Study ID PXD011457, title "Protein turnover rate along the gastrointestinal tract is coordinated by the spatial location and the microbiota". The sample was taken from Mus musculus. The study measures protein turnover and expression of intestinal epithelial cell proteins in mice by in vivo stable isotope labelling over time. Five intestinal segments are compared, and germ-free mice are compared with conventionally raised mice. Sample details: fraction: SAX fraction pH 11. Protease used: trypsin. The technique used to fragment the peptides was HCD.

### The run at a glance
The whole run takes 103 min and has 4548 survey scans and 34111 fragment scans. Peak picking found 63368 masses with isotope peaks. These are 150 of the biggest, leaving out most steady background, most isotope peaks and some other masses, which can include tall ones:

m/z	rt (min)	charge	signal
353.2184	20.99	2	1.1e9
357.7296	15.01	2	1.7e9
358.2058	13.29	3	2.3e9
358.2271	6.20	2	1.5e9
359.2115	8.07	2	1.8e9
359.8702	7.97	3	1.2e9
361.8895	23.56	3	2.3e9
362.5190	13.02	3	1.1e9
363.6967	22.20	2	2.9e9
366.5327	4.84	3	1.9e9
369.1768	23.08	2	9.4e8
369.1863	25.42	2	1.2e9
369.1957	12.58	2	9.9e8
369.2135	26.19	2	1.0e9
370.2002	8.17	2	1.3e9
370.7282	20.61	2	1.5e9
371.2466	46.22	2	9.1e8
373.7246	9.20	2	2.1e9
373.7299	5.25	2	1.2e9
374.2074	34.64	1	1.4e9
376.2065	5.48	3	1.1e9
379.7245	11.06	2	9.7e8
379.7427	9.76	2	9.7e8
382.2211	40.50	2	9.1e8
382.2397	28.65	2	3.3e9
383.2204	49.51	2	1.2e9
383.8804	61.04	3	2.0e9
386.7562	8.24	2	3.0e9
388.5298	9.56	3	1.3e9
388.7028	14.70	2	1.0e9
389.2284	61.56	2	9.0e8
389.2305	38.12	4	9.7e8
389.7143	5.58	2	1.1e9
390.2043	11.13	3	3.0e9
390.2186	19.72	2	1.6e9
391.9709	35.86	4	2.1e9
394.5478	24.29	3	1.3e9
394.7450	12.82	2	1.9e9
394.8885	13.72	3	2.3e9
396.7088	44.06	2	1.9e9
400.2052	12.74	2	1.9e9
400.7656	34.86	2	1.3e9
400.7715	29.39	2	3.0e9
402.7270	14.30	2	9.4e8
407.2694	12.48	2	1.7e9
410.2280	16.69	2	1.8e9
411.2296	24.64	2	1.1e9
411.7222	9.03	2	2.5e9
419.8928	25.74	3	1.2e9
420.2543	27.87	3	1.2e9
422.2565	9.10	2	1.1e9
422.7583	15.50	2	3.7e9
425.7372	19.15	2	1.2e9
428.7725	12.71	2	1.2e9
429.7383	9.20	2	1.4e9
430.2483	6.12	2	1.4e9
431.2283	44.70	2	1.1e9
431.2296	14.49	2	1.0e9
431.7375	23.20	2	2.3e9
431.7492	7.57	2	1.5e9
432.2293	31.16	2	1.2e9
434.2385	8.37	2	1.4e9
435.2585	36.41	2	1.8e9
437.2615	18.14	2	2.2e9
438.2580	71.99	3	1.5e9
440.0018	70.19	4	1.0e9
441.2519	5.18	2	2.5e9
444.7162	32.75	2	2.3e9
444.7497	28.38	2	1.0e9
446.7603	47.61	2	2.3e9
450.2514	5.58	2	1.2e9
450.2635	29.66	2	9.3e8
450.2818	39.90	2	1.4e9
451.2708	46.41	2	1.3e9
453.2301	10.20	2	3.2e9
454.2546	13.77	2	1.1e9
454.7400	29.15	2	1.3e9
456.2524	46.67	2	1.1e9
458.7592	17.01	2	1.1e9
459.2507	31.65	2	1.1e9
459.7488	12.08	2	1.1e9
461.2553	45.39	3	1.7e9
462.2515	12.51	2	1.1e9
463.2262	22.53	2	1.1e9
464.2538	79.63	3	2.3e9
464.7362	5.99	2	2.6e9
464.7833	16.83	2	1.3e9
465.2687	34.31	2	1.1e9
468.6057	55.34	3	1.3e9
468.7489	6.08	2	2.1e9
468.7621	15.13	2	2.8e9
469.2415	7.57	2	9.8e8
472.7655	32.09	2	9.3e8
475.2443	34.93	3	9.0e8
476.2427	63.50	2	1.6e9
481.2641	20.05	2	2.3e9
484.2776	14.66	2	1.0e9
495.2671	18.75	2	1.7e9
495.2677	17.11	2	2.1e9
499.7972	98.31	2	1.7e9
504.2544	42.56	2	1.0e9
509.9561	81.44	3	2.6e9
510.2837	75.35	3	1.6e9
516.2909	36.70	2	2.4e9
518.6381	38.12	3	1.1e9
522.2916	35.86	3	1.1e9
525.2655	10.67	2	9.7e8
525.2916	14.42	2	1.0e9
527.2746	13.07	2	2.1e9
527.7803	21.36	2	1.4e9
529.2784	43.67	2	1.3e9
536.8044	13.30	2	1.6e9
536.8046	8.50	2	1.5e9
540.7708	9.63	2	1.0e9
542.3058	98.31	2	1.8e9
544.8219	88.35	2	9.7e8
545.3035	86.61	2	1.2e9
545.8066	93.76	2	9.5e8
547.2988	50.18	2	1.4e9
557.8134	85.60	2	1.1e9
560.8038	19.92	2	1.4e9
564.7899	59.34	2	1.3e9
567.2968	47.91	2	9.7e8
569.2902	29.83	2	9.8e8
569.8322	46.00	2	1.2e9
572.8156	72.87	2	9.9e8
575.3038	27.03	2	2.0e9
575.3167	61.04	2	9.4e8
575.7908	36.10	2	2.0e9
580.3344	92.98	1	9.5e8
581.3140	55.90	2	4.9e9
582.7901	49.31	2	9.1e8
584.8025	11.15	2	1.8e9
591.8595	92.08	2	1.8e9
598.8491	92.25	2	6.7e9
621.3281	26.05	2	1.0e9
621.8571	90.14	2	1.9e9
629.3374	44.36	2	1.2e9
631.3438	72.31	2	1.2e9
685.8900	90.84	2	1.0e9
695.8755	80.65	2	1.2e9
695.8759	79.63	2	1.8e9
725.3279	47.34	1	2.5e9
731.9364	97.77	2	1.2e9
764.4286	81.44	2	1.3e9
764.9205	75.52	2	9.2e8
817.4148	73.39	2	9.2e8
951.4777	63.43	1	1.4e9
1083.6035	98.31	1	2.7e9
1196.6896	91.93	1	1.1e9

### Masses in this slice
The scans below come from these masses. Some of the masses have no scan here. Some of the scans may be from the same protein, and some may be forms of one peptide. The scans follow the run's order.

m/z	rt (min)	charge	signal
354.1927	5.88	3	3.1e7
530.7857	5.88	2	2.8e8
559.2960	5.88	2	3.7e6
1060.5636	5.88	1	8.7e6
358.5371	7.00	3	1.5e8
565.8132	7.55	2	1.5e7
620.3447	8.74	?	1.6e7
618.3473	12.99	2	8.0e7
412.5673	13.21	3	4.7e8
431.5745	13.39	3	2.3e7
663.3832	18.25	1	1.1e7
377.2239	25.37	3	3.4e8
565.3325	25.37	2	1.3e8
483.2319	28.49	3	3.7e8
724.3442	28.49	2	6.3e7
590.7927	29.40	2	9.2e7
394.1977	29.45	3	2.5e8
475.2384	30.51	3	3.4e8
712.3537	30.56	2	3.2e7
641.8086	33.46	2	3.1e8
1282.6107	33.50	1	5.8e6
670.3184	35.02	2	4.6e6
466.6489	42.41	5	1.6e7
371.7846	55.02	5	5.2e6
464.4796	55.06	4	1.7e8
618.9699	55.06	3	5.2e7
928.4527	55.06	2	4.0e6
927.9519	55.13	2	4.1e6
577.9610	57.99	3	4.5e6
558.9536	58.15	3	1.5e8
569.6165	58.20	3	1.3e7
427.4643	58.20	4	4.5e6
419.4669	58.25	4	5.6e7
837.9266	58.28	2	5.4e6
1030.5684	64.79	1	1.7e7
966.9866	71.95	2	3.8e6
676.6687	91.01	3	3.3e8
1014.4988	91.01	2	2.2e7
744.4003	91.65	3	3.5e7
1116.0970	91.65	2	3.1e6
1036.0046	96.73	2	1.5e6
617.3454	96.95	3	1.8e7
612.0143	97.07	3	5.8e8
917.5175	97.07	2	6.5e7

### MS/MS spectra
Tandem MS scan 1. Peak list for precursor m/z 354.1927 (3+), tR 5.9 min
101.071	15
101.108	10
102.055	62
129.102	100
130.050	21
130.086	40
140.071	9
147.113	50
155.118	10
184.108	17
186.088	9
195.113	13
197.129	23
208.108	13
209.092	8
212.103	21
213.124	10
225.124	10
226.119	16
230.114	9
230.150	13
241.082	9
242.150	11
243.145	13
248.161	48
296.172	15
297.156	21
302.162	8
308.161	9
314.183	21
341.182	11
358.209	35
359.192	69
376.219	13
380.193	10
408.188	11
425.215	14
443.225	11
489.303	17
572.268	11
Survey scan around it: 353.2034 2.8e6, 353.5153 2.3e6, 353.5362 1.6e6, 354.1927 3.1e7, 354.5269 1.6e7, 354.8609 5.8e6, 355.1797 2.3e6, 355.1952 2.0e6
Ranking: {"KNAEELQTK": "99%"}
Protein: Apolipoprotein A-IV (Apoa4, P06728)
Ion assignments: immonium Q 101.071; a1 101.108; immonium E 102.055; y1-H2O 129.102; y1-NH3 130.086; y1 147.113; int. NA 186.088; int. QT-H2O 212.103; b2-NH3 226.119; int. QT 230.114; y2-H2O 230.150; int. LQ 242.150; b2 243.145; y2 248.161; b3-H2O 296.172; b3-NH3 297.156; b3 314.183; y3-H2O 358.209; y3-NH3 359.192; y3 376.219; b4-H2O 425.215; b4 443.225; y4 489.303; b5 572.268

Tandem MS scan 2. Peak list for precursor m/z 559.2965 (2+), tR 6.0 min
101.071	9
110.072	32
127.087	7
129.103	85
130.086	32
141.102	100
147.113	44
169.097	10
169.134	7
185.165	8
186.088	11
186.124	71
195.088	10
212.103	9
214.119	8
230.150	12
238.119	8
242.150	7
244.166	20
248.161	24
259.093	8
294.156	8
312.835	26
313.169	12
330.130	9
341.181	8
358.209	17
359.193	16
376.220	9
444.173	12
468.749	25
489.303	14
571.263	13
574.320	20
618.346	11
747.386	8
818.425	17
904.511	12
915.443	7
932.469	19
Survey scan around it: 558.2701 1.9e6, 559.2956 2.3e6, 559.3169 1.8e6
Compared with scan 1, this peptide measures about 57.02 Da heavier. The peaks in common include scan 1's y1, y2, y3 and y4.
Ranking: {"(+57.02)-KNAEELQTK": "85%", "K(+57.02)NAEELQTK": "5%"}
The site of the modification is ambiguous.
Protein: Apolipoprotein A-IV (Apoa4, P06728)
Ion assignments for the leading candidate: immonium Q 101.071; y1-H2O 129.103; y1-NH3 130.086; y1 147.113; b1 186.124; y2-H2O 230.150; y2 248.161; int. AEE 330.130; y3-H2O 358.209; y3-NH3 359.193; y3 376.220; int. NAEE 444.173; y4 489.303; y5 618.346; y6 747.386; y7 818.425; y8-NH3 915.443; y8 932.469

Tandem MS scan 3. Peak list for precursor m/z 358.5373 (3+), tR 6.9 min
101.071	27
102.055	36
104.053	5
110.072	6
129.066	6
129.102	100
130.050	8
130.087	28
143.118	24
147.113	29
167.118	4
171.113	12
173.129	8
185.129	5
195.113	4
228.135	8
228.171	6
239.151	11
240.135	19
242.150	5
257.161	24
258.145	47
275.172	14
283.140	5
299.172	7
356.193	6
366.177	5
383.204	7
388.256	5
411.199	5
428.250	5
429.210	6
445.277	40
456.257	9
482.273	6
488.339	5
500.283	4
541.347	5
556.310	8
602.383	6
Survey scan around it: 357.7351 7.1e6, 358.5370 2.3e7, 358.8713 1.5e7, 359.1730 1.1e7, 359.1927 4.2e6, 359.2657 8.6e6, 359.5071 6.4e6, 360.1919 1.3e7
Ranking: {"VKGNTEGLQK": "99%"}
Protein: Apolipoprotein A-IV (Apoa4, P06728)
Ion assignments: immonium Q 101.071; immonium E 102.055; y1-H2O 129.102; y1-NH3 130.087; y1 147.113; b2 228.171; y2-H2O 257.161; y2-NH3 258.145; y2 275.172; int. GLQ 299.172; y3 388.256; y4-NH3 428.250; y4 445.277; b5-H2O 482.273; b5 500.283; y5-H2O 556.310

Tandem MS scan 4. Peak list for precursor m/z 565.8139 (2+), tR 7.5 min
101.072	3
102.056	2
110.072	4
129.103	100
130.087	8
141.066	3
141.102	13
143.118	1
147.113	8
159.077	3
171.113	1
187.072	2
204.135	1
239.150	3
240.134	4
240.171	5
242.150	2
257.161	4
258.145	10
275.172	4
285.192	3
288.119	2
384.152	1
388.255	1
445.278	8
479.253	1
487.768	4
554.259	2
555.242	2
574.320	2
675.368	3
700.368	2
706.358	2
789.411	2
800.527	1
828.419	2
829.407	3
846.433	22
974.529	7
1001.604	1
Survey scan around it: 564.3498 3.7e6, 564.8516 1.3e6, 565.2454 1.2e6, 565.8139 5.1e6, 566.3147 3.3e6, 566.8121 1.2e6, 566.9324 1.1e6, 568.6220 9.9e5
Against scan 3, the neutral mass is about 57.02 Da heavier. The peaks in common include that scan's y1, y2, y3 and y4. Shifted by that mass: scan 3's b2 to 285.192.
Ranking: {"(+57.02)-VKGNTEGLQK": "85%", "something unlisted": "15%"}
Protein: Apolipoprotein A-IV (Apoa4, P06728)
Ion assignments: immonium Q 101.072; immonium E 102.056; a1 129.103; y1-NH3 130.087; int. GL-CO 143.118; y1 147.113; int. EG-CO 159.077; int. GL 171.113; int. EG 187.072; int. LQ 242.150; y2-H2O 257.161; y2-NH3 258.145; y2 275.172; b2 285.192; int. TEG 288.119; y3 388.255; y4 445.278; y9-NH3 2+ 479.253; y9 2+ 487.768; y5 574.320; y6 675.368; y7 789.411; y8-H2O 828.419; y8-NH3 829.407; y8 846.433; y9 974.529

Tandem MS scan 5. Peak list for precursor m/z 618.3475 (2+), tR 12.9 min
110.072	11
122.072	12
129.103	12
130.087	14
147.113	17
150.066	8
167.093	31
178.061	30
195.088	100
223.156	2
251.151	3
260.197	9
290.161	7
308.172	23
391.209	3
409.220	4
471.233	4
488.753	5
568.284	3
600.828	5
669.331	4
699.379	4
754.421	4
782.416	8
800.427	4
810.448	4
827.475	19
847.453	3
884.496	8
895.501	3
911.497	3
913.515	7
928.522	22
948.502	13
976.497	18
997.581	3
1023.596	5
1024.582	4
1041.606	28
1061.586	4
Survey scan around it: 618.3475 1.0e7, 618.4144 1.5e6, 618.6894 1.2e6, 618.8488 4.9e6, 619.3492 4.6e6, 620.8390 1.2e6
Ranking: {"GHLTPRANELK": "99%"}
Protein: Apolipoprotein A-IV (Apoa4, P06728)
Ion assignments: immonium H 110.072; y1-H2O 129.103; y1-NH3 130.087; y1 147.113; a2 167.093; b2 195.088; int. HL-CO 223.156; int. HL 251.151; y2 260.197; b3-H2O 290.161; b3 308.172; b4-H2O 391.209; b4 409.220; int. RANE 471.233; b9 2+ 488.753; int. PRANE 568.284; y7-NH3 810.448; y7 827.475; b8 847.453; y8-NH3 911.497; y8 928.522; a9 948.502; b9 976.497; y9-H2O 1023.596; y9-NH3 1024.582; y9 1041.606

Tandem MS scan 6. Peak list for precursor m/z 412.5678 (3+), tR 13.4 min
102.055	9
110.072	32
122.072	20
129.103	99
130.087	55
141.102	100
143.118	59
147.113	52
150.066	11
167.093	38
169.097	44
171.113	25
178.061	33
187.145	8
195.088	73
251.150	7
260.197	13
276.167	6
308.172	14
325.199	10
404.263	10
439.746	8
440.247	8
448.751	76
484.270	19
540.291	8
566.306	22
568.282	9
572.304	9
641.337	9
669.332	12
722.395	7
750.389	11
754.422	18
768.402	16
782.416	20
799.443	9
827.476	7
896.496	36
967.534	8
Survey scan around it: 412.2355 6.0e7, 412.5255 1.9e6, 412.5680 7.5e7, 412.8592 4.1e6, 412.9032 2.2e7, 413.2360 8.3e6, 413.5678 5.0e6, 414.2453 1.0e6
Same neutral mass as scan 5, at another charge and at about the same time. Shared peaks include that scan's b2, b3, y1, y2 and y7.
Ranking: {"GHLTPRANELK": "99%"}
Protein: Apolipoprotein A-IV (Apoa4, P06728)
Ion assignments: immonium E 102.055; immonium H 110.072; y1-H2O 129.103; y1-NH3 130.087; y1 147.113; a2 167.093; b2 195.088; y2 260.197; b3 308.172; int. PRA 325.199; int. PRANE 568.282; y7 827.476

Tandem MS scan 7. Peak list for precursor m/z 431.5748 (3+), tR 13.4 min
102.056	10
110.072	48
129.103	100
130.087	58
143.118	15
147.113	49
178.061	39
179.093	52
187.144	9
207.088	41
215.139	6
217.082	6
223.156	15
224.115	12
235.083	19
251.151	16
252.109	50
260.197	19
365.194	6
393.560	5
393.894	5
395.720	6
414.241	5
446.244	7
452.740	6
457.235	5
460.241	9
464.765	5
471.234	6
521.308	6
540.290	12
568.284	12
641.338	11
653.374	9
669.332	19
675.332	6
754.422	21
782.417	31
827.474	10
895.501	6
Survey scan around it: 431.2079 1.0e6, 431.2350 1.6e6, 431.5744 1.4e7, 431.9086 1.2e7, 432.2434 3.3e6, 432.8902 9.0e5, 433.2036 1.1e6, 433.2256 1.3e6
Ranking: {"(+57.02)-GHLTPRANELK": "45%", "GH(+57.02)LTPRANELK": "25%", "something unlisted": "30%"}
The site of the modification is ambiguous.
Protein: Apolipoprotein A-IV (Apoa4, P06728), if the peptide is right
Ion assignments for the leading candidate: immonium E 102.056; immonium H 110.072; y1-H2O 129.103; y1-NH3 130.087; y1 147.113; a2 224.115; b2 252.109; y2 260.197; b3 365.194; y10 3+ 393.560; y10 3+ isotope 393.894; b7 2+ 395.720; y7 2+ 414.241; b8 2+ 452.740; y8 2+ 464.765; int. RANE 471.234; y9 2+ 521.308; int. PRANE 568.284; y7 827.474

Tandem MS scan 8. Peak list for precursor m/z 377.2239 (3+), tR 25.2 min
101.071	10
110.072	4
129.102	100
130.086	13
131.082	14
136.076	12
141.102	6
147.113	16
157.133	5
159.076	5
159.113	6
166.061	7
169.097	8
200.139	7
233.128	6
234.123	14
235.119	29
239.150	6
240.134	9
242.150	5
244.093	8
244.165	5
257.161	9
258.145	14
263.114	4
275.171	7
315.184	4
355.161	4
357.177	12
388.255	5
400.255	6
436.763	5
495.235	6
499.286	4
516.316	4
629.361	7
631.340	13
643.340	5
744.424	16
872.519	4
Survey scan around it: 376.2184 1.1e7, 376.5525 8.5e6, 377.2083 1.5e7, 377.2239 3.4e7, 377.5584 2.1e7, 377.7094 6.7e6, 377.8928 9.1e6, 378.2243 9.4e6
Ranking: {"VSAKIDQLQK": "99%"}
Protein: Apolipoprotein A-IV (Apoa4, P06728)
Ion assignments: immonium Q 101.071; y1-H2O 129.102; y1-NH3 130.086; y1 147.113; a2 159.113; b2-H2O 169.097; b3-H2O 240.134; y2-H2O 257.161; b3 258.145; y2 275.171; int. IDQ 357.177; y3 388.255; int. SAKI 400.255; y7 2+ 436.763; y4-NH3 499.286; y4 516.316; y5 631.340; y6 744.424; y7 872.519

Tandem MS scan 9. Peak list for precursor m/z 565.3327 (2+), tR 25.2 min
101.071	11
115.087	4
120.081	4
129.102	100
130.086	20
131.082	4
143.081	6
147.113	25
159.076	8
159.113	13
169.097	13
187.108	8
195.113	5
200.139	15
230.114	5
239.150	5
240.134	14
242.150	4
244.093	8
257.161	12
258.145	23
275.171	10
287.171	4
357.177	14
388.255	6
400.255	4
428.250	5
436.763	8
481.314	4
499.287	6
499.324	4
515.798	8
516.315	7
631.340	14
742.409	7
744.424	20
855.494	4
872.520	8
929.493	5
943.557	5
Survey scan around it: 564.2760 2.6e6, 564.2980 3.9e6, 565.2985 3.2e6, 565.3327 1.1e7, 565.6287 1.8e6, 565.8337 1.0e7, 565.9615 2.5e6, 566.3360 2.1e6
The same neutral mass as scan 8, in a different charge state and at about the same time. Shared peaks include scan 8's y1, y2, y3, y4, y5, y6, y7 and y7 2+.
Ranking: {"VSAKIDQLQK": "99%"}
Protein: Apolipoprotein A-IV (Apoa4, P06728)
Ion assignments: immonium Q 101.071; y1-H2O 129.102; y1-NH3 130.086; int. SA-CO 131.082; y1 147.113; int. SA 159.076; a2 159.113; b2-H2O 169.097; b2 187.108; int. AK 200.139; b3-H2O 240.134; int. QL 242.150; int. DQ 244.093; y2-H2O 257.161; b3 258.145; y2 275.171; int. SAK 287.171; int. IDQ 357.177; y3 388.255; int. SAKI 400.255; b8 2+ 428.250; y7 2+ 436.763; b5-H2O 481.314; y4-NH3 499.287; b5 499.324; y9 2+ 515.798; y4 516.315; y5 631.340; b7 742.409; y6 744.424; b8 855.494; y7 872.520; y8 943.557

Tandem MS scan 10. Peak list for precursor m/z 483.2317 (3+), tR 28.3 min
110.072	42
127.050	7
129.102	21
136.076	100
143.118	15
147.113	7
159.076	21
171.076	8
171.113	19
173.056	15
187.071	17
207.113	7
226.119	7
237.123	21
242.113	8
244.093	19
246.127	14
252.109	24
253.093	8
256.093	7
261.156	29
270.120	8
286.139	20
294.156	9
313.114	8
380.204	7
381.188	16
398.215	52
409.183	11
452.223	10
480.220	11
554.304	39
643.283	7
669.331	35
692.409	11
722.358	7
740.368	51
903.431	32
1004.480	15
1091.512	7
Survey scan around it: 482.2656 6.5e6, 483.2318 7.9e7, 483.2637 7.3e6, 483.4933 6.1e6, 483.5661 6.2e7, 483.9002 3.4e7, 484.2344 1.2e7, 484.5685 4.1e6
Ranking: {"LGDASTYADGVHNK": "99%"}
Protein: Apolipoprotein A-IV (Apoa4, P06728)
Ion assignments: immonium H 110.072; y1-H2O 129.102; immonium Y 136.076; a2 143.118; y1 147.113; int. AS 159.076; b2 171.113; int. GD 173.056; int. DA 187.071; int. GDA 244.093; int. HN 252.109; y2 261.156; b3 286.139; int. GVH 294.156; y3-H2O 380.204; y3-NH3 381.188; y3 398.215; int. DGVH 409.183; y8 2+ 452.223; y5 554.304; y6 669.331; y7-H2O 722.358; y7 740.368; y8 903.431; y9 1004.480; y10 1091.512

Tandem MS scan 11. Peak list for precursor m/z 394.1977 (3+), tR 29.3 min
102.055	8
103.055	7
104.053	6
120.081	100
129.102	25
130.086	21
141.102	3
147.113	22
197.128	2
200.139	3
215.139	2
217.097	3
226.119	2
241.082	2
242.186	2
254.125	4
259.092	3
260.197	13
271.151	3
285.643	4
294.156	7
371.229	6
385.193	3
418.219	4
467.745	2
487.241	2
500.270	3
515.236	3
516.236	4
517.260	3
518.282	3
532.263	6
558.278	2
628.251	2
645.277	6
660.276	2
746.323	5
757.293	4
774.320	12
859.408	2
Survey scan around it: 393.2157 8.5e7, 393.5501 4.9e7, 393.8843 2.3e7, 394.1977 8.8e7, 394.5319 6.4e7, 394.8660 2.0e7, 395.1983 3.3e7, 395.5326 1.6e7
Ranking: {"FNRNMEELK": "99%"}
Protein: Apolipoprotein A-IV (Apoa4, P06728)
Ion assignments: immonium E 102.055; immonium M 104.053; immonium F 120.081; y1-H2O 129.102; y1-NH3 130.086; y1 147.113; int. EE-H2O 241.082; y2-H2O 242.186; int. EE 259.092; y2 260.197; int. NR 271.151; y3-H2O 371.229; int. NRN 385.193; b3 418.219; y4-H2O 500.270; b4-NH3 515.236; int. NRNM 516.236; y8 2+ 517.260; y4 518.282; b4 532.263

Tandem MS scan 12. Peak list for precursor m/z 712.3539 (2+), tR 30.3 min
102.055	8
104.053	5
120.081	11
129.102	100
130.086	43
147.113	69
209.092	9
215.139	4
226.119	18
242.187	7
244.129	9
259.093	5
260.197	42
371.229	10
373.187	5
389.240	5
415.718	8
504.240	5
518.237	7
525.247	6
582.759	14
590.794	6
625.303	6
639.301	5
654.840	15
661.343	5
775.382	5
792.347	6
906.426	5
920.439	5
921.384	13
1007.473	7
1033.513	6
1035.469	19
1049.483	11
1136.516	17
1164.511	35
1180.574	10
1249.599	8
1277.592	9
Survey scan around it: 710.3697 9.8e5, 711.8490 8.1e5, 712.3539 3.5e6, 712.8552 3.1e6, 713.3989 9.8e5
Against scan 11, the neutral mass is about 243.12 Da heavier. Recurring here: that scan's y1 and y2. Shifted by that mass: scan 11's b3 to 661.343 (b5 here), b4 to 775.382 (b6 here).
Ranking: {"DKFNRNMEELK": "99%"}
Protein: Apolipoprotein A-IV (Apoa4, P06728)
Ion assignments: immonium E 102.055; immonium M 104.053; immonium F 120.081; y1-H2O 129.102; y1-NH3 130.086; y1 147.113; b2-H2O 226.119; y2-H2O 242.187; b2 244.129; int. EE 259.093; y2 260.197; y3-H2O 371.229; b3-H2O 373.187; y3 389.240; b8 2+ 518.237; b9 2+ 582.759; y9 2+ 590.794; b10 2+ 639.301; y10 2+ 654.840; b5 661.343; b6 775.382; b7 906.426; a8 1007.473; y8 1033.513; b8 1035.469; a9 1136.516; b9 1164.511; y9 1180.574; a10 1249.599; b10 1277.592

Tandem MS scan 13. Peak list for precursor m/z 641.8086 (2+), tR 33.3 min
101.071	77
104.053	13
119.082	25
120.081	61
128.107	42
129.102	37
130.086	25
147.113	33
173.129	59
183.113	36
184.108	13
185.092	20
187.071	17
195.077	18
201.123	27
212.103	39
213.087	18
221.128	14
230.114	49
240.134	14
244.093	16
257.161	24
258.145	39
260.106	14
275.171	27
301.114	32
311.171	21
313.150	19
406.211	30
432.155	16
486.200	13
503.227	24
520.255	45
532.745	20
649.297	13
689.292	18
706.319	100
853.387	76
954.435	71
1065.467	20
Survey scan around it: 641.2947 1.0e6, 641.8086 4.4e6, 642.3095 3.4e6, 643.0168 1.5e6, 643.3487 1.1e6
Ranking: {"VTQTFGENMQK": "99%"}
Protein: Apolipoprotein A-IV (Apoa4, P06728)
Ion assignments: immonium Q 101.071; immonium M 104.053; immonium F 120.081; y1-H2O 129.102; y1-NH3 130.086; y1 147.113; a2 173.129; b2-H2O 183.113; int. GE 187.071; b2 201.123; int. TQ-H2O 212.103; int. TQ 230.114; int. EN 244.093; y2-H2O 257.161; y2-NH3 258.145; int. MQ 260.106; y2 275.171; int. GEN 301.114; b3-H2O 311.171; y3 406.211; int. GENM 432.155; y4-NH3 503.227; y4 520.255; y9-H2O 2+ 532.745; y5 649.297; y6-NH3 689.292; y6 706.319; y7 853.387; y8 954.435; y9-NH3 1065.467

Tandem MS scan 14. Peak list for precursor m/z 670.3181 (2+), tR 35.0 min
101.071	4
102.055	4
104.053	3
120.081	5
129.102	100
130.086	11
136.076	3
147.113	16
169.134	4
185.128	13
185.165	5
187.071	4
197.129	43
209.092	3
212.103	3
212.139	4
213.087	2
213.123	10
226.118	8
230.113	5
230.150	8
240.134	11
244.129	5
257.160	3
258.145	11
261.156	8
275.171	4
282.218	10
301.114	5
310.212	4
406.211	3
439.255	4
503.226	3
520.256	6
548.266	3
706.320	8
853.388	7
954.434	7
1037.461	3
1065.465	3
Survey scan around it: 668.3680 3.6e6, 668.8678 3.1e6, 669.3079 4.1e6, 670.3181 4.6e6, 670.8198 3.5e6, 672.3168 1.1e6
Against scan 13, the neutral mass is about 57.02 Da heavier. The peaks in common include scan 13's y1, y2, y3, y4, y6, y7 and y8. Shifted by that mass: scan 13's b2 to 258.145.
Ranking: {"(+57.02)-VTQTFGENMQK": "75%", "something unlisted": "25%"}
Protein: Apolipoprotein A-IV (Apoa4, P06728), if the peptide is right
Ion assignments: immonium Q 101.071; immonium E 102.055; immonium M 104.053; immonium F 120.081; a1 129.102; y1-NH3 130.086; y1 147.113; int. GE 187.071; int. TQ-H2O 212.103; int. TQ 230.113; a2 230.150; b2-H2O 240.134; y2-H2O 257.160; b2 258.145; y2 275.171; int. GEN 301.114; y3 406.211; y4-NH3 503.226; y4 520.256; y6 706.320; y7 853.388; y8 954.434; b9 1065.465

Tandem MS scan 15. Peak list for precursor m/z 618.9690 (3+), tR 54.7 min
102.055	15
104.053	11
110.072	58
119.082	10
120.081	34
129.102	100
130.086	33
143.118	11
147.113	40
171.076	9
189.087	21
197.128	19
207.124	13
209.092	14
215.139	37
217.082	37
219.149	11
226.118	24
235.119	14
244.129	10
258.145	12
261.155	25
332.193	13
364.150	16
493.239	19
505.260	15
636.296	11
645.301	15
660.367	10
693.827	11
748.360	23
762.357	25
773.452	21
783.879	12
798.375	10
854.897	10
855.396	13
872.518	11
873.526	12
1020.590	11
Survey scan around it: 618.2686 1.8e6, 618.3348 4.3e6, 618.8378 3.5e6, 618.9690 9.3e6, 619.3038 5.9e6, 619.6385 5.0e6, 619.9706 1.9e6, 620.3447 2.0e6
Ranking: {"ELEDLRDRMMPHANK": "90%"}
Protein: Apolipoprotein A-IV (Apoa4, P06728)
Ion assignments: a1 102.055; immonium M 104.053; immonium H 110.072; y1-H2O 129.102; y1-NH3 130.086; y1 147.113; int. PH-CO 207.124; a2 215.139; int. PH 235.119; y2-NH3 244.129; y2 261.155; y3 332.193; b8-H2O 2+ 505.260; b10-H2O 2+ 636.296; b10 2+ 645.301; b11 2+ 693.827; b12 2+ 762.357; y13-NH3 2+ 798.375; b14 2+ 854.897; b14 2+ isotope 855.396

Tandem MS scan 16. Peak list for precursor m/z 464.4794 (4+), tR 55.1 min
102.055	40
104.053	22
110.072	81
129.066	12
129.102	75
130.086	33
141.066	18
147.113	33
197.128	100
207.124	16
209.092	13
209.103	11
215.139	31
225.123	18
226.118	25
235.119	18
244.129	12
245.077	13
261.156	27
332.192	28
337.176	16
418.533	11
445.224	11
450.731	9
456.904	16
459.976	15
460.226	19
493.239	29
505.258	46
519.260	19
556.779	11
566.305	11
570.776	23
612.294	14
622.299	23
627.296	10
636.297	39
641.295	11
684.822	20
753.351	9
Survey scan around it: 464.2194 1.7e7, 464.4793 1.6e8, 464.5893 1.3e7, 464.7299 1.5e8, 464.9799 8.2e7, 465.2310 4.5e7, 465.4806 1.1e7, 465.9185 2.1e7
The same neutral mass as scan 15, at another charge and at about the same time. Shared peaks include scan 15's y1, y2 and y3.
Ranking: {"ELEDLRDRMMPHANK": "90%"}
Protein: Apolipoprotein A-IV (Apoa4, P06728)
Ion assignments: a1 102.055; immonium M 104.053; immonium H 110.072; y1-H2O 129.102; y1-NH3 130.086; y1 147.113; int. PH-CO 207.124; int. HA 209.103; a2 215.139; b2-H2O 225.123; int. PH 235.119; y2-NH3 244.129; int. ED 245.077; y2 261.156; y3 332.192; y11 3+ 456.904; precursor-H2O 4+ 459.976; precursor-NH3 4+ 460.226; b8-H2O 2+ 505.258; y5 566.305; b9-H2O 2+ 570.776; b10-H2O 2+ 636.297; b11-H2O 2+ 684.822; b12-H2O 2+ 753.351

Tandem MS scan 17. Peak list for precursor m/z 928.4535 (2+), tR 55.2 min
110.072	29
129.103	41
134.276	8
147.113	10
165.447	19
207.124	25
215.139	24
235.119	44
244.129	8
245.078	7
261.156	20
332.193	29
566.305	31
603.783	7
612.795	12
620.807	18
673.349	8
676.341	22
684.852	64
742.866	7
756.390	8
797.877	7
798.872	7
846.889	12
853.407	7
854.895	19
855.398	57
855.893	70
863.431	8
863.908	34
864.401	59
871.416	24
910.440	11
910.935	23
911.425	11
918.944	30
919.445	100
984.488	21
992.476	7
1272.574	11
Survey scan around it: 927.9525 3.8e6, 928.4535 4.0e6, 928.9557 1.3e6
Ranking: {"ELEDLRDRMMPHANK with an M+1 precursor": "99%"}
Protein: Apolipoprotein A-IV (Apoa4, P06728)
Ion assignments: immonium H 110.072; y1-H2O 129.103; y1 147.113; int. PH-CO 207.124; a2 215.139; int. PH 235.119; y2-NH3 244.129; int. ED 245.078; y2 261.156; y3 332.193; y5 566.305; y11-NH3 2+ 676.341; y11 2+ 684.852; b6 756.390; b13 2+ 797.877; b7-H2O 853.407; b14 2+ 854.895; b14 2+ isotope 855.398; b14 2+ 2nd isotope 855.893; y14 2+ 863.431; b7 871.416; precursor-H2O 2+ 918.944; precursor-NH3 2+ 919.445; y8 984.488; b10-NH3 1272.574

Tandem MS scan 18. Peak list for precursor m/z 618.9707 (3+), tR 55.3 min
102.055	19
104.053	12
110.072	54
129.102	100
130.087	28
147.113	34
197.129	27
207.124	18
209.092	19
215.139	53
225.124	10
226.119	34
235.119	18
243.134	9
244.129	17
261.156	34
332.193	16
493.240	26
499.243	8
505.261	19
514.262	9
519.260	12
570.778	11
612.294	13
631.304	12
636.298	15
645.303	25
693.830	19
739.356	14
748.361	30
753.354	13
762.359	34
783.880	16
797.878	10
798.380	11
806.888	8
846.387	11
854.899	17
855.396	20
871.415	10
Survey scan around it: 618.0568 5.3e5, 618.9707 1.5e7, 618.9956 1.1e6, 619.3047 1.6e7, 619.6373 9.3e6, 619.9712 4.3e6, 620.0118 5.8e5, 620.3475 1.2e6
Same neutral mass as scan 16, at another charge and at about the same time. Shared peaks include scan 16's y1, y2 and y3.
Ranking: {"ELEDLRDRMMPHANK": "98%"}
Protein: Apolipoprotein A-IV (Apoa4, P06728)
Ion assignments: a1 102.055; immonium M 104.053; immonium H 110.072; y1-H2O 129.102; y1-NH3 130.087; y1 147.113; int. PH-CO 207.124; a2 215.139; b2-H2O 225.124; int. PH 235.119; b2 243.134; y2-NH3 244.129; y2 261.156; y3 332.193; b8-H2O 2+ 505.261; b8 2+ 514.262; b9-H2O 2+ 570.778; b10-H2O 2+ 636.298; b10 2+ 645.303; b11 2+ 693.830; b6-NH3 739.356; b12-H2O 2+ 753.354; b12 2+ 762.359; b13 2+ 797.878; y13-NH3 2+ 798.380; y13 2+ 806.888; b14-NH3 2+ 846.387; b14 2+ 854.899; b14 2+ isotope 855.396; b7 871.415

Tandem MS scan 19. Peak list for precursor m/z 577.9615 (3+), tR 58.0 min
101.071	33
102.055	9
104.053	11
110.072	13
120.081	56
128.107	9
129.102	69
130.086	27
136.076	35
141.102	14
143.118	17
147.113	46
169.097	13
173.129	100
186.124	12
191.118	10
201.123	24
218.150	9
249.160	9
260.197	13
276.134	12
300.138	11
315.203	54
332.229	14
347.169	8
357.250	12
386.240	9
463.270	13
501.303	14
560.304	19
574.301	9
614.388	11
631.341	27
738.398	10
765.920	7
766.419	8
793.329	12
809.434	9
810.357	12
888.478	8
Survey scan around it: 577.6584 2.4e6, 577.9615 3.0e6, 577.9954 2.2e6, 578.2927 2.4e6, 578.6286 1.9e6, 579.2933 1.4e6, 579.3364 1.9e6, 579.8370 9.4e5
Ranking: {"LNHQMEGLAFQMK(+57.02)K": "40%", "something unlisted": "60%"}
Protein: Apolipoprotein A-IV (Apoa4, P06728), if the peptide is right
Ion assignments: immonium Q 101.071; immonium E 102.055; immonium M 104.053; immonium H 110.072; immonium F 120.081; y1-H2O 129.102; y1-NH3 130.086; y1 147.113; y2-NH3 315.203; y2 332.229; int. AFQ 347.169; y3 463.270; y4-NH3 574.301; y5 738.398; b7-NH3 793.329; y6 809.434; b7 810.357

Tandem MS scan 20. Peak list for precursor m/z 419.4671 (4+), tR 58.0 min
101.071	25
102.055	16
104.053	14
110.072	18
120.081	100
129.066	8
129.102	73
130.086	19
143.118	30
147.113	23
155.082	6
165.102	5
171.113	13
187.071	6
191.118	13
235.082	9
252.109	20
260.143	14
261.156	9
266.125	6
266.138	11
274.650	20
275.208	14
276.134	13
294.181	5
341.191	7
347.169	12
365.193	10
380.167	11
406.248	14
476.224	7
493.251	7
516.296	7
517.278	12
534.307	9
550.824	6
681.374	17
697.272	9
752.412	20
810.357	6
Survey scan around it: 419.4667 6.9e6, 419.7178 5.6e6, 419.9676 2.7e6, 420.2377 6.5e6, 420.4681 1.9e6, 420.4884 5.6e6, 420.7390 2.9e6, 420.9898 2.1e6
Ranking: {"LNHQMEGLAFQMKK": "99%"}
Protein: Apolipoprotein A-IV (Apoa4, P06728)
Ion assignments: immonium Q 101.071; immonium E 102.055; immonium M 104.053; immonium H 110.072; immonium F 120.081; y1-H2O 129.102; y1-NH3 130.086; int. GL-CO 143.118; y1 147.113; int. GL 171.113; int. EG 187.071; int. NH 252.109; int. MK 260.143; int. HQ 266.125; y2 275.208; int. FQ 276.134; y5 2+ 341.191; int. AFQ 347.169; b3 365.193; int. NHQ 380.167; y3 406.248; b4-NH3 476.224; b4 493.251; y4-H2O 516.296; y4-NH3 517.278; y4 534.307; y5 681.374; y6 752.412; b7 810.357

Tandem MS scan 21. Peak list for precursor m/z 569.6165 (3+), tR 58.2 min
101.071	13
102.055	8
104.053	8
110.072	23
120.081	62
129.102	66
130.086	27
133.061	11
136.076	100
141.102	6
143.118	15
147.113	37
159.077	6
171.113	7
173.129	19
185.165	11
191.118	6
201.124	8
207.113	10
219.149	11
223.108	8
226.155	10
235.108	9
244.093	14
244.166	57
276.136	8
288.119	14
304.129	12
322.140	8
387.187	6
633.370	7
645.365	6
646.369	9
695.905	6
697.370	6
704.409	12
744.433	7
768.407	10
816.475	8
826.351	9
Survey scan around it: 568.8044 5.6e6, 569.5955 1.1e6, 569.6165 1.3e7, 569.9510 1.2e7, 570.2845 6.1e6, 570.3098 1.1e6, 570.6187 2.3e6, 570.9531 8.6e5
Ranking: {"LNHQM(+15.99)EGLAFQM(+15.99)KK": "90%"}
Protein: Apolipoprotein A-IV (Apoa4, P06728)
Ion assignments: immonium Q 101.071; immonium E 102.055; immonium M 104.053; immonium H 110.072; immonium F 120.081; y1-H2O 129.102; y1-NH3 130.086; y1 147.113; y5-CH4SO 633.370; y5 697.370; y6-CH4SO 704.409; y6 768.407; b7 826.351

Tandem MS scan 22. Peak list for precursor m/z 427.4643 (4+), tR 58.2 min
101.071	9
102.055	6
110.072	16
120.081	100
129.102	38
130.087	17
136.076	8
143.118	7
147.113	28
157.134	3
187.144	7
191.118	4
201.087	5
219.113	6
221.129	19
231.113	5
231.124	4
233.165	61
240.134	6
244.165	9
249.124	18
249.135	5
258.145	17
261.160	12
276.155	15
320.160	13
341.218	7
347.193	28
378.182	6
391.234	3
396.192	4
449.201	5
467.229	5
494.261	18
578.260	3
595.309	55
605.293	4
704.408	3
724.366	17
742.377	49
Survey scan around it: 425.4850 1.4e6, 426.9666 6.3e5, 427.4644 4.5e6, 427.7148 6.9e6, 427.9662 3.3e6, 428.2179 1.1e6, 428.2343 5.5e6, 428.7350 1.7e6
Ranking: {"LNHQM(+15.99)EGLAFQM(+15.99)KK": "60%", "something unlisted": "40%"}
Protein: Apolipoprotein A-IV (Apoa4, P06728), if the peptide is right
Ion assignments: immonium Q 101.071; immonium E 102.055; immonium H 110.072; immonium F 120.081; y1-H2O 129.102; y1-NH3 130.087; y1 147.113; y6-CH4SO 704.408
Apparently also in the isolation window: IFTFAEK (2+), giving b2 261.160; y2 276.155; y3 347.193; y4 494.261; y5 595.309; y6 742.377

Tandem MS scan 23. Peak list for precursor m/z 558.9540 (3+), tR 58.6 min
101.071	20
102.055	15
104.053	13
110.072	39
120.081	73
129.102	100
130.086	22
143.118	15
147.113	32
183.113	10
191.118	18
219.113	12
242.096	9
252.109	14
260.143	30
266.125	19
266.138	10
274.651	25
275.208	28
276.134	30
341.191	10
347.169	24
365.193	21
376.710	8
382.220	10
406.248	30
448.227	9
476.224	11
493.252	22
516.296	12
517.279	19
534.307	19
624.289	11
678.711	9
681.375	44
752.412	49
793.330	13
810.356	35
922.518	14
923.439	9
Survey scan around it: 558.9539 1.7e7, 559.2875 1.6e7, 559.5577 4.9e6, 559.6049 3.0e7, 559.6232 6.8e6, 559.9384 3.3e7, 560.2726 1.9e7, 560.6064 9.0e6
Same neutral mass as scan 20, in a different charge state. Shared peaks include scan 20's b7, y1, y2, y3, y4, y5, y5 2+ and y6.
Ranking: {"LNHQMEGLAFQMKK": "99%"}
Protein: Apolipoprotein A-IV (Apoa4, P06728)
Ion assignments: immonium Q 101.071; immonium E 102.055; immonium M 104.053; immonium H 110.072; immonium F 120.081; y1-H2O 129.102; y1-NH3 130.086; y1 147.113; int. AF-CO 191.118; int. AF 219.113; int. NH 252.109; int. MK 260.143; int. HQ 266.125; y2 275.208; int. FQ 276.134; y5 2+ 341.191; int. AFQ 347.169; b3 365.193; y6 2+ 376.710; y3 406.248; b4-NH3 476.224; b4 493.252; y4-H2O 516.296; y4-NH3 517.279; y4 534.307; b5 624.289; y5 681.375; y6 752.412; b7-NH3 793.330; b7 810.356; y8 922.518; b8 923.439

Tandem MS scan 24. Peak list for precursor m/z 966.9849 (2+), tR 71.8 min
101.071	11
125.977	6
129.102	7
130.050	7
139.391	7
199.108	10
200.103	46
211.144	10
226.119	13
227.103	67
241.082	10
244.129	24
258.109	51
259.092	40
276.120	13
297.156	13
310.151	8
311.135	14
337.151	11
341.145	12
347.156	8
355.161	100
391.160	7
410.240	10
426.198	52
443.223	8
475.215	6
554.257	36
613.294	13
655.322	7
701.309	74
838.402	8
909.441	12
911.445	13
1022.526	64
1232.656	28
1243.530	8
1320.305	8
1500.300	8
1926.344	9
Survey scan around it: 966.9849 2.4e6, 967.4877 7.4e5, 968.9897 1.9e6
Ranking: {"KGSPDQPQALPLPEQAQE": "90%"}
Protein: Apolipoprotein A-IV (Apoa4, P06728)
Ion assignments: immonium Q 101.071; y1-H2O 130.050; y2-H2O 258.109; y2-NH3 259.092; y2 276.120; int. PQA 297.156; int. PEQ-H2O 337.151; int. PDQ 341.145; y3 347.156; int. PEQ 355.161; int. PQAL 410.240; int. PEQA 426.198; y4 475.215; int. PEQAQ 554.257; b6 613.294; y6 701.309; b8 838.402; b9 909.441; y8 911.445; b10 1022.526; b12 1232.656

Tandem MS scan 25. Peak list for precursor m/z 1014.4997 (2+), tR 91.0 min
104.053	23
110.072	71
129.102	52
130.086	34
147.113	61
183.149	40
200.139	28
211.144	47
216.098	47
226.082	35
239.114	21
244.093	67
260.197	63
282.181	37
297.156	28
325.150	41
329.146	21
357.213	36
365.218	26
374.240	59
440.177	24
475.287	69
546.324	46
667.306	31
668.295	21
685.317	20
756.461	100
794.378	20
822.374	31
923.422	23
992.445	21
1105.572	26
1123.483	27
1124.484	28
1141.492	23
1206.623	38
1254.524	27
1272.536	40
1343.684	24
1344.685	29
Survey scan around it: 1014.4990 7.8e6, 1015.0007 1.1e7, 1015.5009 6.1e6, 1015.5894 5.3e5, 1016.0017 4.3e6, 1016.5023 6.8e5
Ranking: {"ENVDNLHTSMMPLATNLK": "99%"}
Protein: Apolipoprotein A-IV (Apoa4, P06728)
Ion assignments: immonium M 104.053; immonium H 110.072; y1-H2O 129.102; y1-NH3 130.086; y1 147.113; int. PL-CO 183.149; int. PL 211.144; a2 216.098; b2-H2O 226.082; int. HT 239.114; b2 244.093; y2 260.197; int. PLA 282.181; b3-H2O 325.150; int. NVD 329.146; y3-NH3 357.213; y3 374.240; b4-H2O 440.177; y4 475.287; y5 546.324; b6-H2O 667.306; b6-NH3 668.295; b6 685.317; y7 756.461; a7 794.378; b7 822.374; b8 923.422; b9-H2O 992.445; y10 1105.572; b10-H2O 1123.483; b10-H2O isotope 1124.484; b10 1141.492; y11 1206.623; b11-H2O 1254.524; b11 1272.536; y12 1343.684; y12 isotope 1344.685

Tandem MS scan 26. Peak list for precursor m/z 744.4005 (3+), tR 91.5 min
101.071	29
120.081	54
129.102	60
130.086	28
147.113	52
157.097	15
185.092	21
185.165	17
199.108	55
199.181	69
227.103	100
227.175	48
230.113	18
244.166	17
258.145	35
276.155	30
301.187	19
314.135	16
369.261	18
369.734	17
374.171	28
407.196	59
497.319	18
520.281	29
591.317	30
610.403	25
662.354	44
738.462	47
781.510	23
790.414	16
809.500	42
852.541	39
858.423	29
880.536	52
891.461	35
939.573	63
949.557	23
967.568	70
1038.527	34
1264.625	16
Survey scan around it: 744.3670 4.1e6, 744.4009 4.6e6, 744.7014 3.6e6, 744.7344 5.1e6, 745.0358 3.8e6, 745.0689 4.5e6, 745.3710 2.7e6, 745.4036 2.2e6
Ranking: {"VIRQLQAASPEFTQAAIMEK": "99%"}
Protein: Aromatic-L-amino-acid decarboxylase (Ddc, O88533)
Ion assignments: immonium Q 101.071; immonium F 120.081; y1-H2O 129.102; y1-NH3 130.086; y1 147.113; int. SP-CO 157.097; int. SP 185.092; a2 185.165; int. PE-CO 199.108; int. PE 227.103; int. TQ 230.113; y2-H2O 258.145; y2 276.155; int. SPE 314.135; b3 369.261; b6 2+ 369.734; int. PEF 374.171; y3 407.196; b4 497.319; y4 520.281; y5 591.317; b5 610.403; y6 662.354; b6 738.462; a7 781.510; y7 790.414; b7 809.500; a8 852.541; b8 880.536; y8 891.461; a9 939.573; b9-H2O 949.557; b9 967.568; y9 1038.527; y11 1264.625

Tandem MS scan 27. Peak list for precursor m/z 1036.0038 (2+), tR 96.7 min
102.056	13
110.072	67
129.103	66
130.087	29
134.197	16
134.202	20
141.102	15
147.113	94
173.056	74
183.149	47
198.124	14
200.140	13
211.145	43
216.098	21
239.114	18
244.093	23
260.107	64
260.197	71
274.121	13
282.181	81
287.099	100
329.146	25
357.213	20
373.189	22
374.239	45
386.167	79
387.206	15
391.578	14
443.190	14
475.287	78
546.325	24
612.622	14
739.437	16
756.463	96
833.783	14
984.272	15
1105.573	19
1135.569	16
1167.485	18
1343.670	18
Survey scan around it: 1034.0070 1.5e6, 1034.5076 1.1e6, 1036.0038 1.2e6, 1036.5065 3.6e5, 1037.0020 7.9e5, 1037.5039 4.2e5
Against scan 25, the neutral mass is about 43.01 Da heavier. Shared peaks include scan 25's y1, y2, y3, y4, y5, y7, y10 and y12. Moved by the same mass: that scan's b2 to 287.099.
Ranking: {"(+43.01)-ENVDNLHTSMMPLATNLK": "90%"}
Protein: Apolipoprotein A-IV (Apoa4, P06728)
Ion assignments: immonium E 102.056; immonium H 110.072; y1-H2O 129.103; y1-NH3 130.087; y1 147.113; b1 173.056; int. PL-CO 183.149; int. PL 211.145; int. TN 216.098; int. HT 239.114; y2 260.197; int. PLA 282.181; b2 287.099; int. NVD 329.146; y3-NH3 357.213; y3 374.239; b3 386.167; int. NVDN 443.190; y4 475.287; y5 546.325; y7-NH3 739.437; y7 756.463; y10 1105.573; y12 1343.670

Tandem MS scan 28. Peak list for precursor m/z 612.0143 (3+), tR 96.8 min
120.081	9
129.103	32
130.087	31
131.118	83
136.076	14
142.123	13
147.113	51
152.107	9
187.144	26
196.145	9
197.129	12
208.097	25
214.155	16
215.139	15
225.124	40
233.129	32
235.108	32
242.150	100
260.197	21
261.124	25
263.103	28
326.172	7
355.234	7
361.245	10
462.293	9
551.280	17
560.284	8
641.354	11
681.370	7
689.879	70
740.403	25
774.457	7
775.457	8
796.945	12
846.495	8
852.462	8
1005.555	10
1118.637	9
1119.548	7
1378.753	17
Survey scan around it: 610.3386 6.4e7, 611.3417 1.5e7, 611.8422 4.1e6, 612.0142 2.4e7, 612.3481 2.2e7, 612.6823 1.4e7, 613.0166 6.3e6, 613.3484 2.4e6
Ranking: {"LQLTPYIQRMQTTIK": "99%"}
Protein: Apolipoprotein A-IV (Apoa4, P06728)
Ion assignments: y1-H2O 129.103; y1-NH3 130.087; immonium Y 136.076; y1 147.113; int. LT-CO 187.144; int. LT-H2O 197.129; a2 214.155; int. LT 215.139; b2-NH3 225.124; int. PY-CO 233.129; b2 242.150; y2 260.197; int. PY 261.124; b3 355.234; y3 361.245; y4 462.293; y10 2+ 641.354; y11-NH3 2+ 681.370; y11 2+ 689.879; y12 2+ 740.403; y13 2+ 796.945; y14-NH3 2+ 852.462; y8 1005.555; y9 1118.637; y11 1378.753

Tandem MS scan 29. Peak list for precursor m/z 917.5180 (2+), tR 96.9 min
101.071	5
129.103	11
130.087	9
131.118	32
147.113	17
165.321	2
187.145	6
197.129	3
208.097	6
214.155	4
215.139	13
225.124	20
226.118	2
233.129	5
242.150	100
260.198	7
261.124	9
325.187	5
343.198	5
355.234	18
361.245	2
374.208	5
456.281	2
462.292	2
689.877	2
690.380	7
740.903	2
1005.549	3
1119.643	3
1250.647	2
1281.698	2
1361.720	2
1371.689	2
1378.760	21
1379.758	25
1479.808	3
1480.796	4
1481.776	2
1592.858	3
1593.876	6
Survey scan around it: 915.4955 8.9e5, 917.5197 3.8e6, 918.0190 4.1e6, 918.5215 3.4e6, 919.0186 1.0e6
Same neutral mass as scan 28, in a different charge state and at about the same time. The peaks in common include that scan's b3, y1, y2, y3, y4, y8, y11 and y11 2+.
Ranking: {"LQLTPYIQRMQTTIK": "99%"}
Protein: Apolipoprotein A-IV (Apoa4, P06728)
Ion assignments: immonium Q 101.071; y1-H2O 129.103; y1-NH3 130.087; y1 147.113; int. LT-CO 187.145; int. LT-H2O 197.129; a2 214.155; int. LT 215.139; b2-NH3 225.124; int. PY-CO 233.129; b2 242.150; y2 260.198; int. PY 261.124; int. QLT-H2O 325.187; int. QLT 343.198; b3 355.234; y3 361.245; int. PYI 374.208; b4 456.281; y4 462.292; y11 2+ 689.877; y8 1005.549; y10 1281.698; y11-NH3 1361.720; y11 1378.760; y11 isotope 1379.758; y12 1479.808

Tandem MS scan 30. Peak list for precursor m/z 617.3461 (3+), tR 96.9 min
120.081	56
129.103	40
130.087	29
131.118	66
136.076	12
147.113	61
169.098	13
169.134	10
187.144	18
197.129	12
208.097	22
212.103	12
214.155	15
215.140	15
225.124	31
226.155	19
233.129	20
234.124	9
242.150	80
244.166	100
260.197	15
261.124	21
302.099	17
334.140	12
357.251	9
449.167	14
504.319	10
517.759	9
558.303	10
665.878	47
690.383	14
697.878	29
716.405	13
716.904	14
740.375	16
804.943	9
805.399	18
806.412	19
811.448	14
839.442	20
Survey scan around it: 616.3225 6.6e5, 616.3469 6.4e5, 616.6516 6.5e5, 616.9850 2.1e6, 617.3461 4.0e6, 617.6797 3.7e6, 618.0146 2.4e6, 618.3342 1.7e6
Relative to scan 29, this peptide measures about 16.00 Da heavier. The peaks in common include that scan's b2, y1 and y2. Shifted by that mass, divided by the ion's charge: that scan's y11 2+ to 697.878.
Ranking: {"LQLTPYIQRM(+15.99)QTTIK": "90%"}
Protein: Apolipoprotein A-IV (Apoa4, P06728)
Ion assignments: y1-H2O 129.103; y1-NH3 130.087; immonium Y 136.076; y1 147.113; a2 214.155; b2-NH3 225.124; b2 242.150; y2 260.197; y11-CH4SO 2+ 665.878; y11 2+ 697.878; b6 716.405; y13 2+ 804.943; int. PYIQRM(+15.99) 805.399

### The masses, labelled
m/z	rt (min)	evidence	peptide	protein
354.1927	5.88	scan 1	KNAEELQTK	Apoa4
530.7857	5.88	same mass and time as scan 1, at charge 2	KNAEELQTK	Apoa4
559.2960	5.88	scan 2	(+57.02)-KNAEELQTK (site uncertain)	Apoa4
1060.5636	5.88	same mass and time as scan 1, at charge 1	KNAEELQTK	Apoa4
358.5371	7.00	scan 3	VKGNTEGLQK	Apoa4
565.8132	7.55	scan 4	(+57.02)-VKGNTEGLQK	Apoa4
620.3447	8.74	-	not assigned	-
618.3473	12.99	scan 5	GHLTPRANELK	Apoa4
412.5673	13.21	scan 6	GHLTPRANELK	Apoa4
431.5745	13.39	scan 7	(+57.02)-GHLTPRANELK (only a guess)	Apoa4, if the peptide is right
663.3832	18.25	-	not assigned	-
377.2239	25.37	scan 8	VSAKIDQLQK	Apoa4
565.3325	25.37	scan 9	VSAKIDQLQK	Apoa4
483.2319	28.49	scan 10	LGDASTYADGVHNK	Apoa4
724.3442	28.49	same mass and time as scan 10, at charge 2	LGDASTYADGVHNK	Apoa4
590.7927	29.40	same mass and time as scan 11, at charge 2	FNRNMEELK	Apoa4
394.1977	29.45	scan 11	FNRNMEELK	Apoa4
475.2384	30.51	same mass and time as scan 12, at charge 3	DKFNRNMEELK	Apoa4
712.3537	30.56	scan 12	DKFNRNMEELK	Apoa4
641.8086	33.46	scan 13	VTQTFGENMQK	Apoa4
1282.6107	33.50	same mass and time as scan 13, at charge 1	VTQTFGENMQK	Apoa4
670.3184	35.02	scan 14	(+57.02)-VTQTFGENMQK (uncertain)	Apoa4, if the peptide is right
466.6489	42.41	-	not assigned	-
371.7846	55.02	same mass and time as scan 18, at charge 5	ELEDLRDRMMPHANK	Apoa4
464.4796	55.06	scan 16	ELEDLRDRMMPHANK	Apoa4
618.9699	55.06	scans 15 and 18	ELEDLRDRMMPHANK	Apoa4
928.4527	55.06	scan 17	ELEDLRDRMMPHANK with an M+1 precursor	Apoa4
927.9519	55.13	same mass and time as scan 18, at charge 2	ELEDLRDRMMPHANK	Apoa4
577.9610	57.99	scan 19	LNHQMEGLAFQMK(+57.02)K (only a guess)	Apoa4, if the peptide is right
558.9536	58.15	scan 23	LNHQMEGLAFQMKK	Apoa4
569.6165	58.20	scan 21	LNHQM(+15.99)EGLAFQM(+15.99)KK	Apoa4
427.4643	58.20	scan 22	LNHQM(+15.99)EGLAFQM(+15.99)KK (uncertain)	Apoa4, if the peptide is right
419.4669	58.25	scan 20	LNHQMEGLAFQMKK	Apoa4
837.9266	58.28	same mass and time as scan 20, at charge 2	LNHQMEGLAFQMKK	Apoa4
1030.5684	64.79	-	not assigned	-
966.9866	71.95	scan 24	KGSPDQPQALPLPEQAQE	Apoa4
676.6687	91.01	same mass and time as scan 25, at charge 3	ENVDNLHTSMMPLATNLK	Apoa4
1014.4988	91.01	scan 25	ENVDNLHTSMMPLATNLK	Apoa4
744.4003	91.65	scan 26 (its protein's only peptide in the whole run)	VIRQLQAASPEFTQAAIMEK	Ddc (rests on one peptide)
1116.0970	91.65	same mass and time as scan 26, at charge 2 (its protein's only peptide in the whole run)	VIRQLQAASPEFTQAAIMEK	Ddc (rests on one peptide)
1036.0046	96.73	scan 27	(+43.01)-ENVDNLHTSMMPLATNLK	Apoa4
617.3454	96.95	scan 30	LQLTPYIQRM(+15.99)QTTIK	Apoa4
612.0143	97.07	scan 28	LQLTPYIQRMQTTIK	Apoa4
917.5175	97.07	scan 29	LQLTPYIQRMQTTIK	Apoa4

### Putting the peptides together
- Scans 1, 2, 3, 4, 5, 6, 8, 9, 10, 11, 12, 13, 15, 16, 17, 18, 20, 21, 23, 24, 25, 27, 28, 29 and 30: 13 peptides of Apolipoprotein A-IV (Apoa4, P06728). These scans cover residues 66-79, 105-130, 155-209, 234-265, 278-287 and 361-378 of its 395 residues. Scans 7, 14, 19 and 22 may belong here too.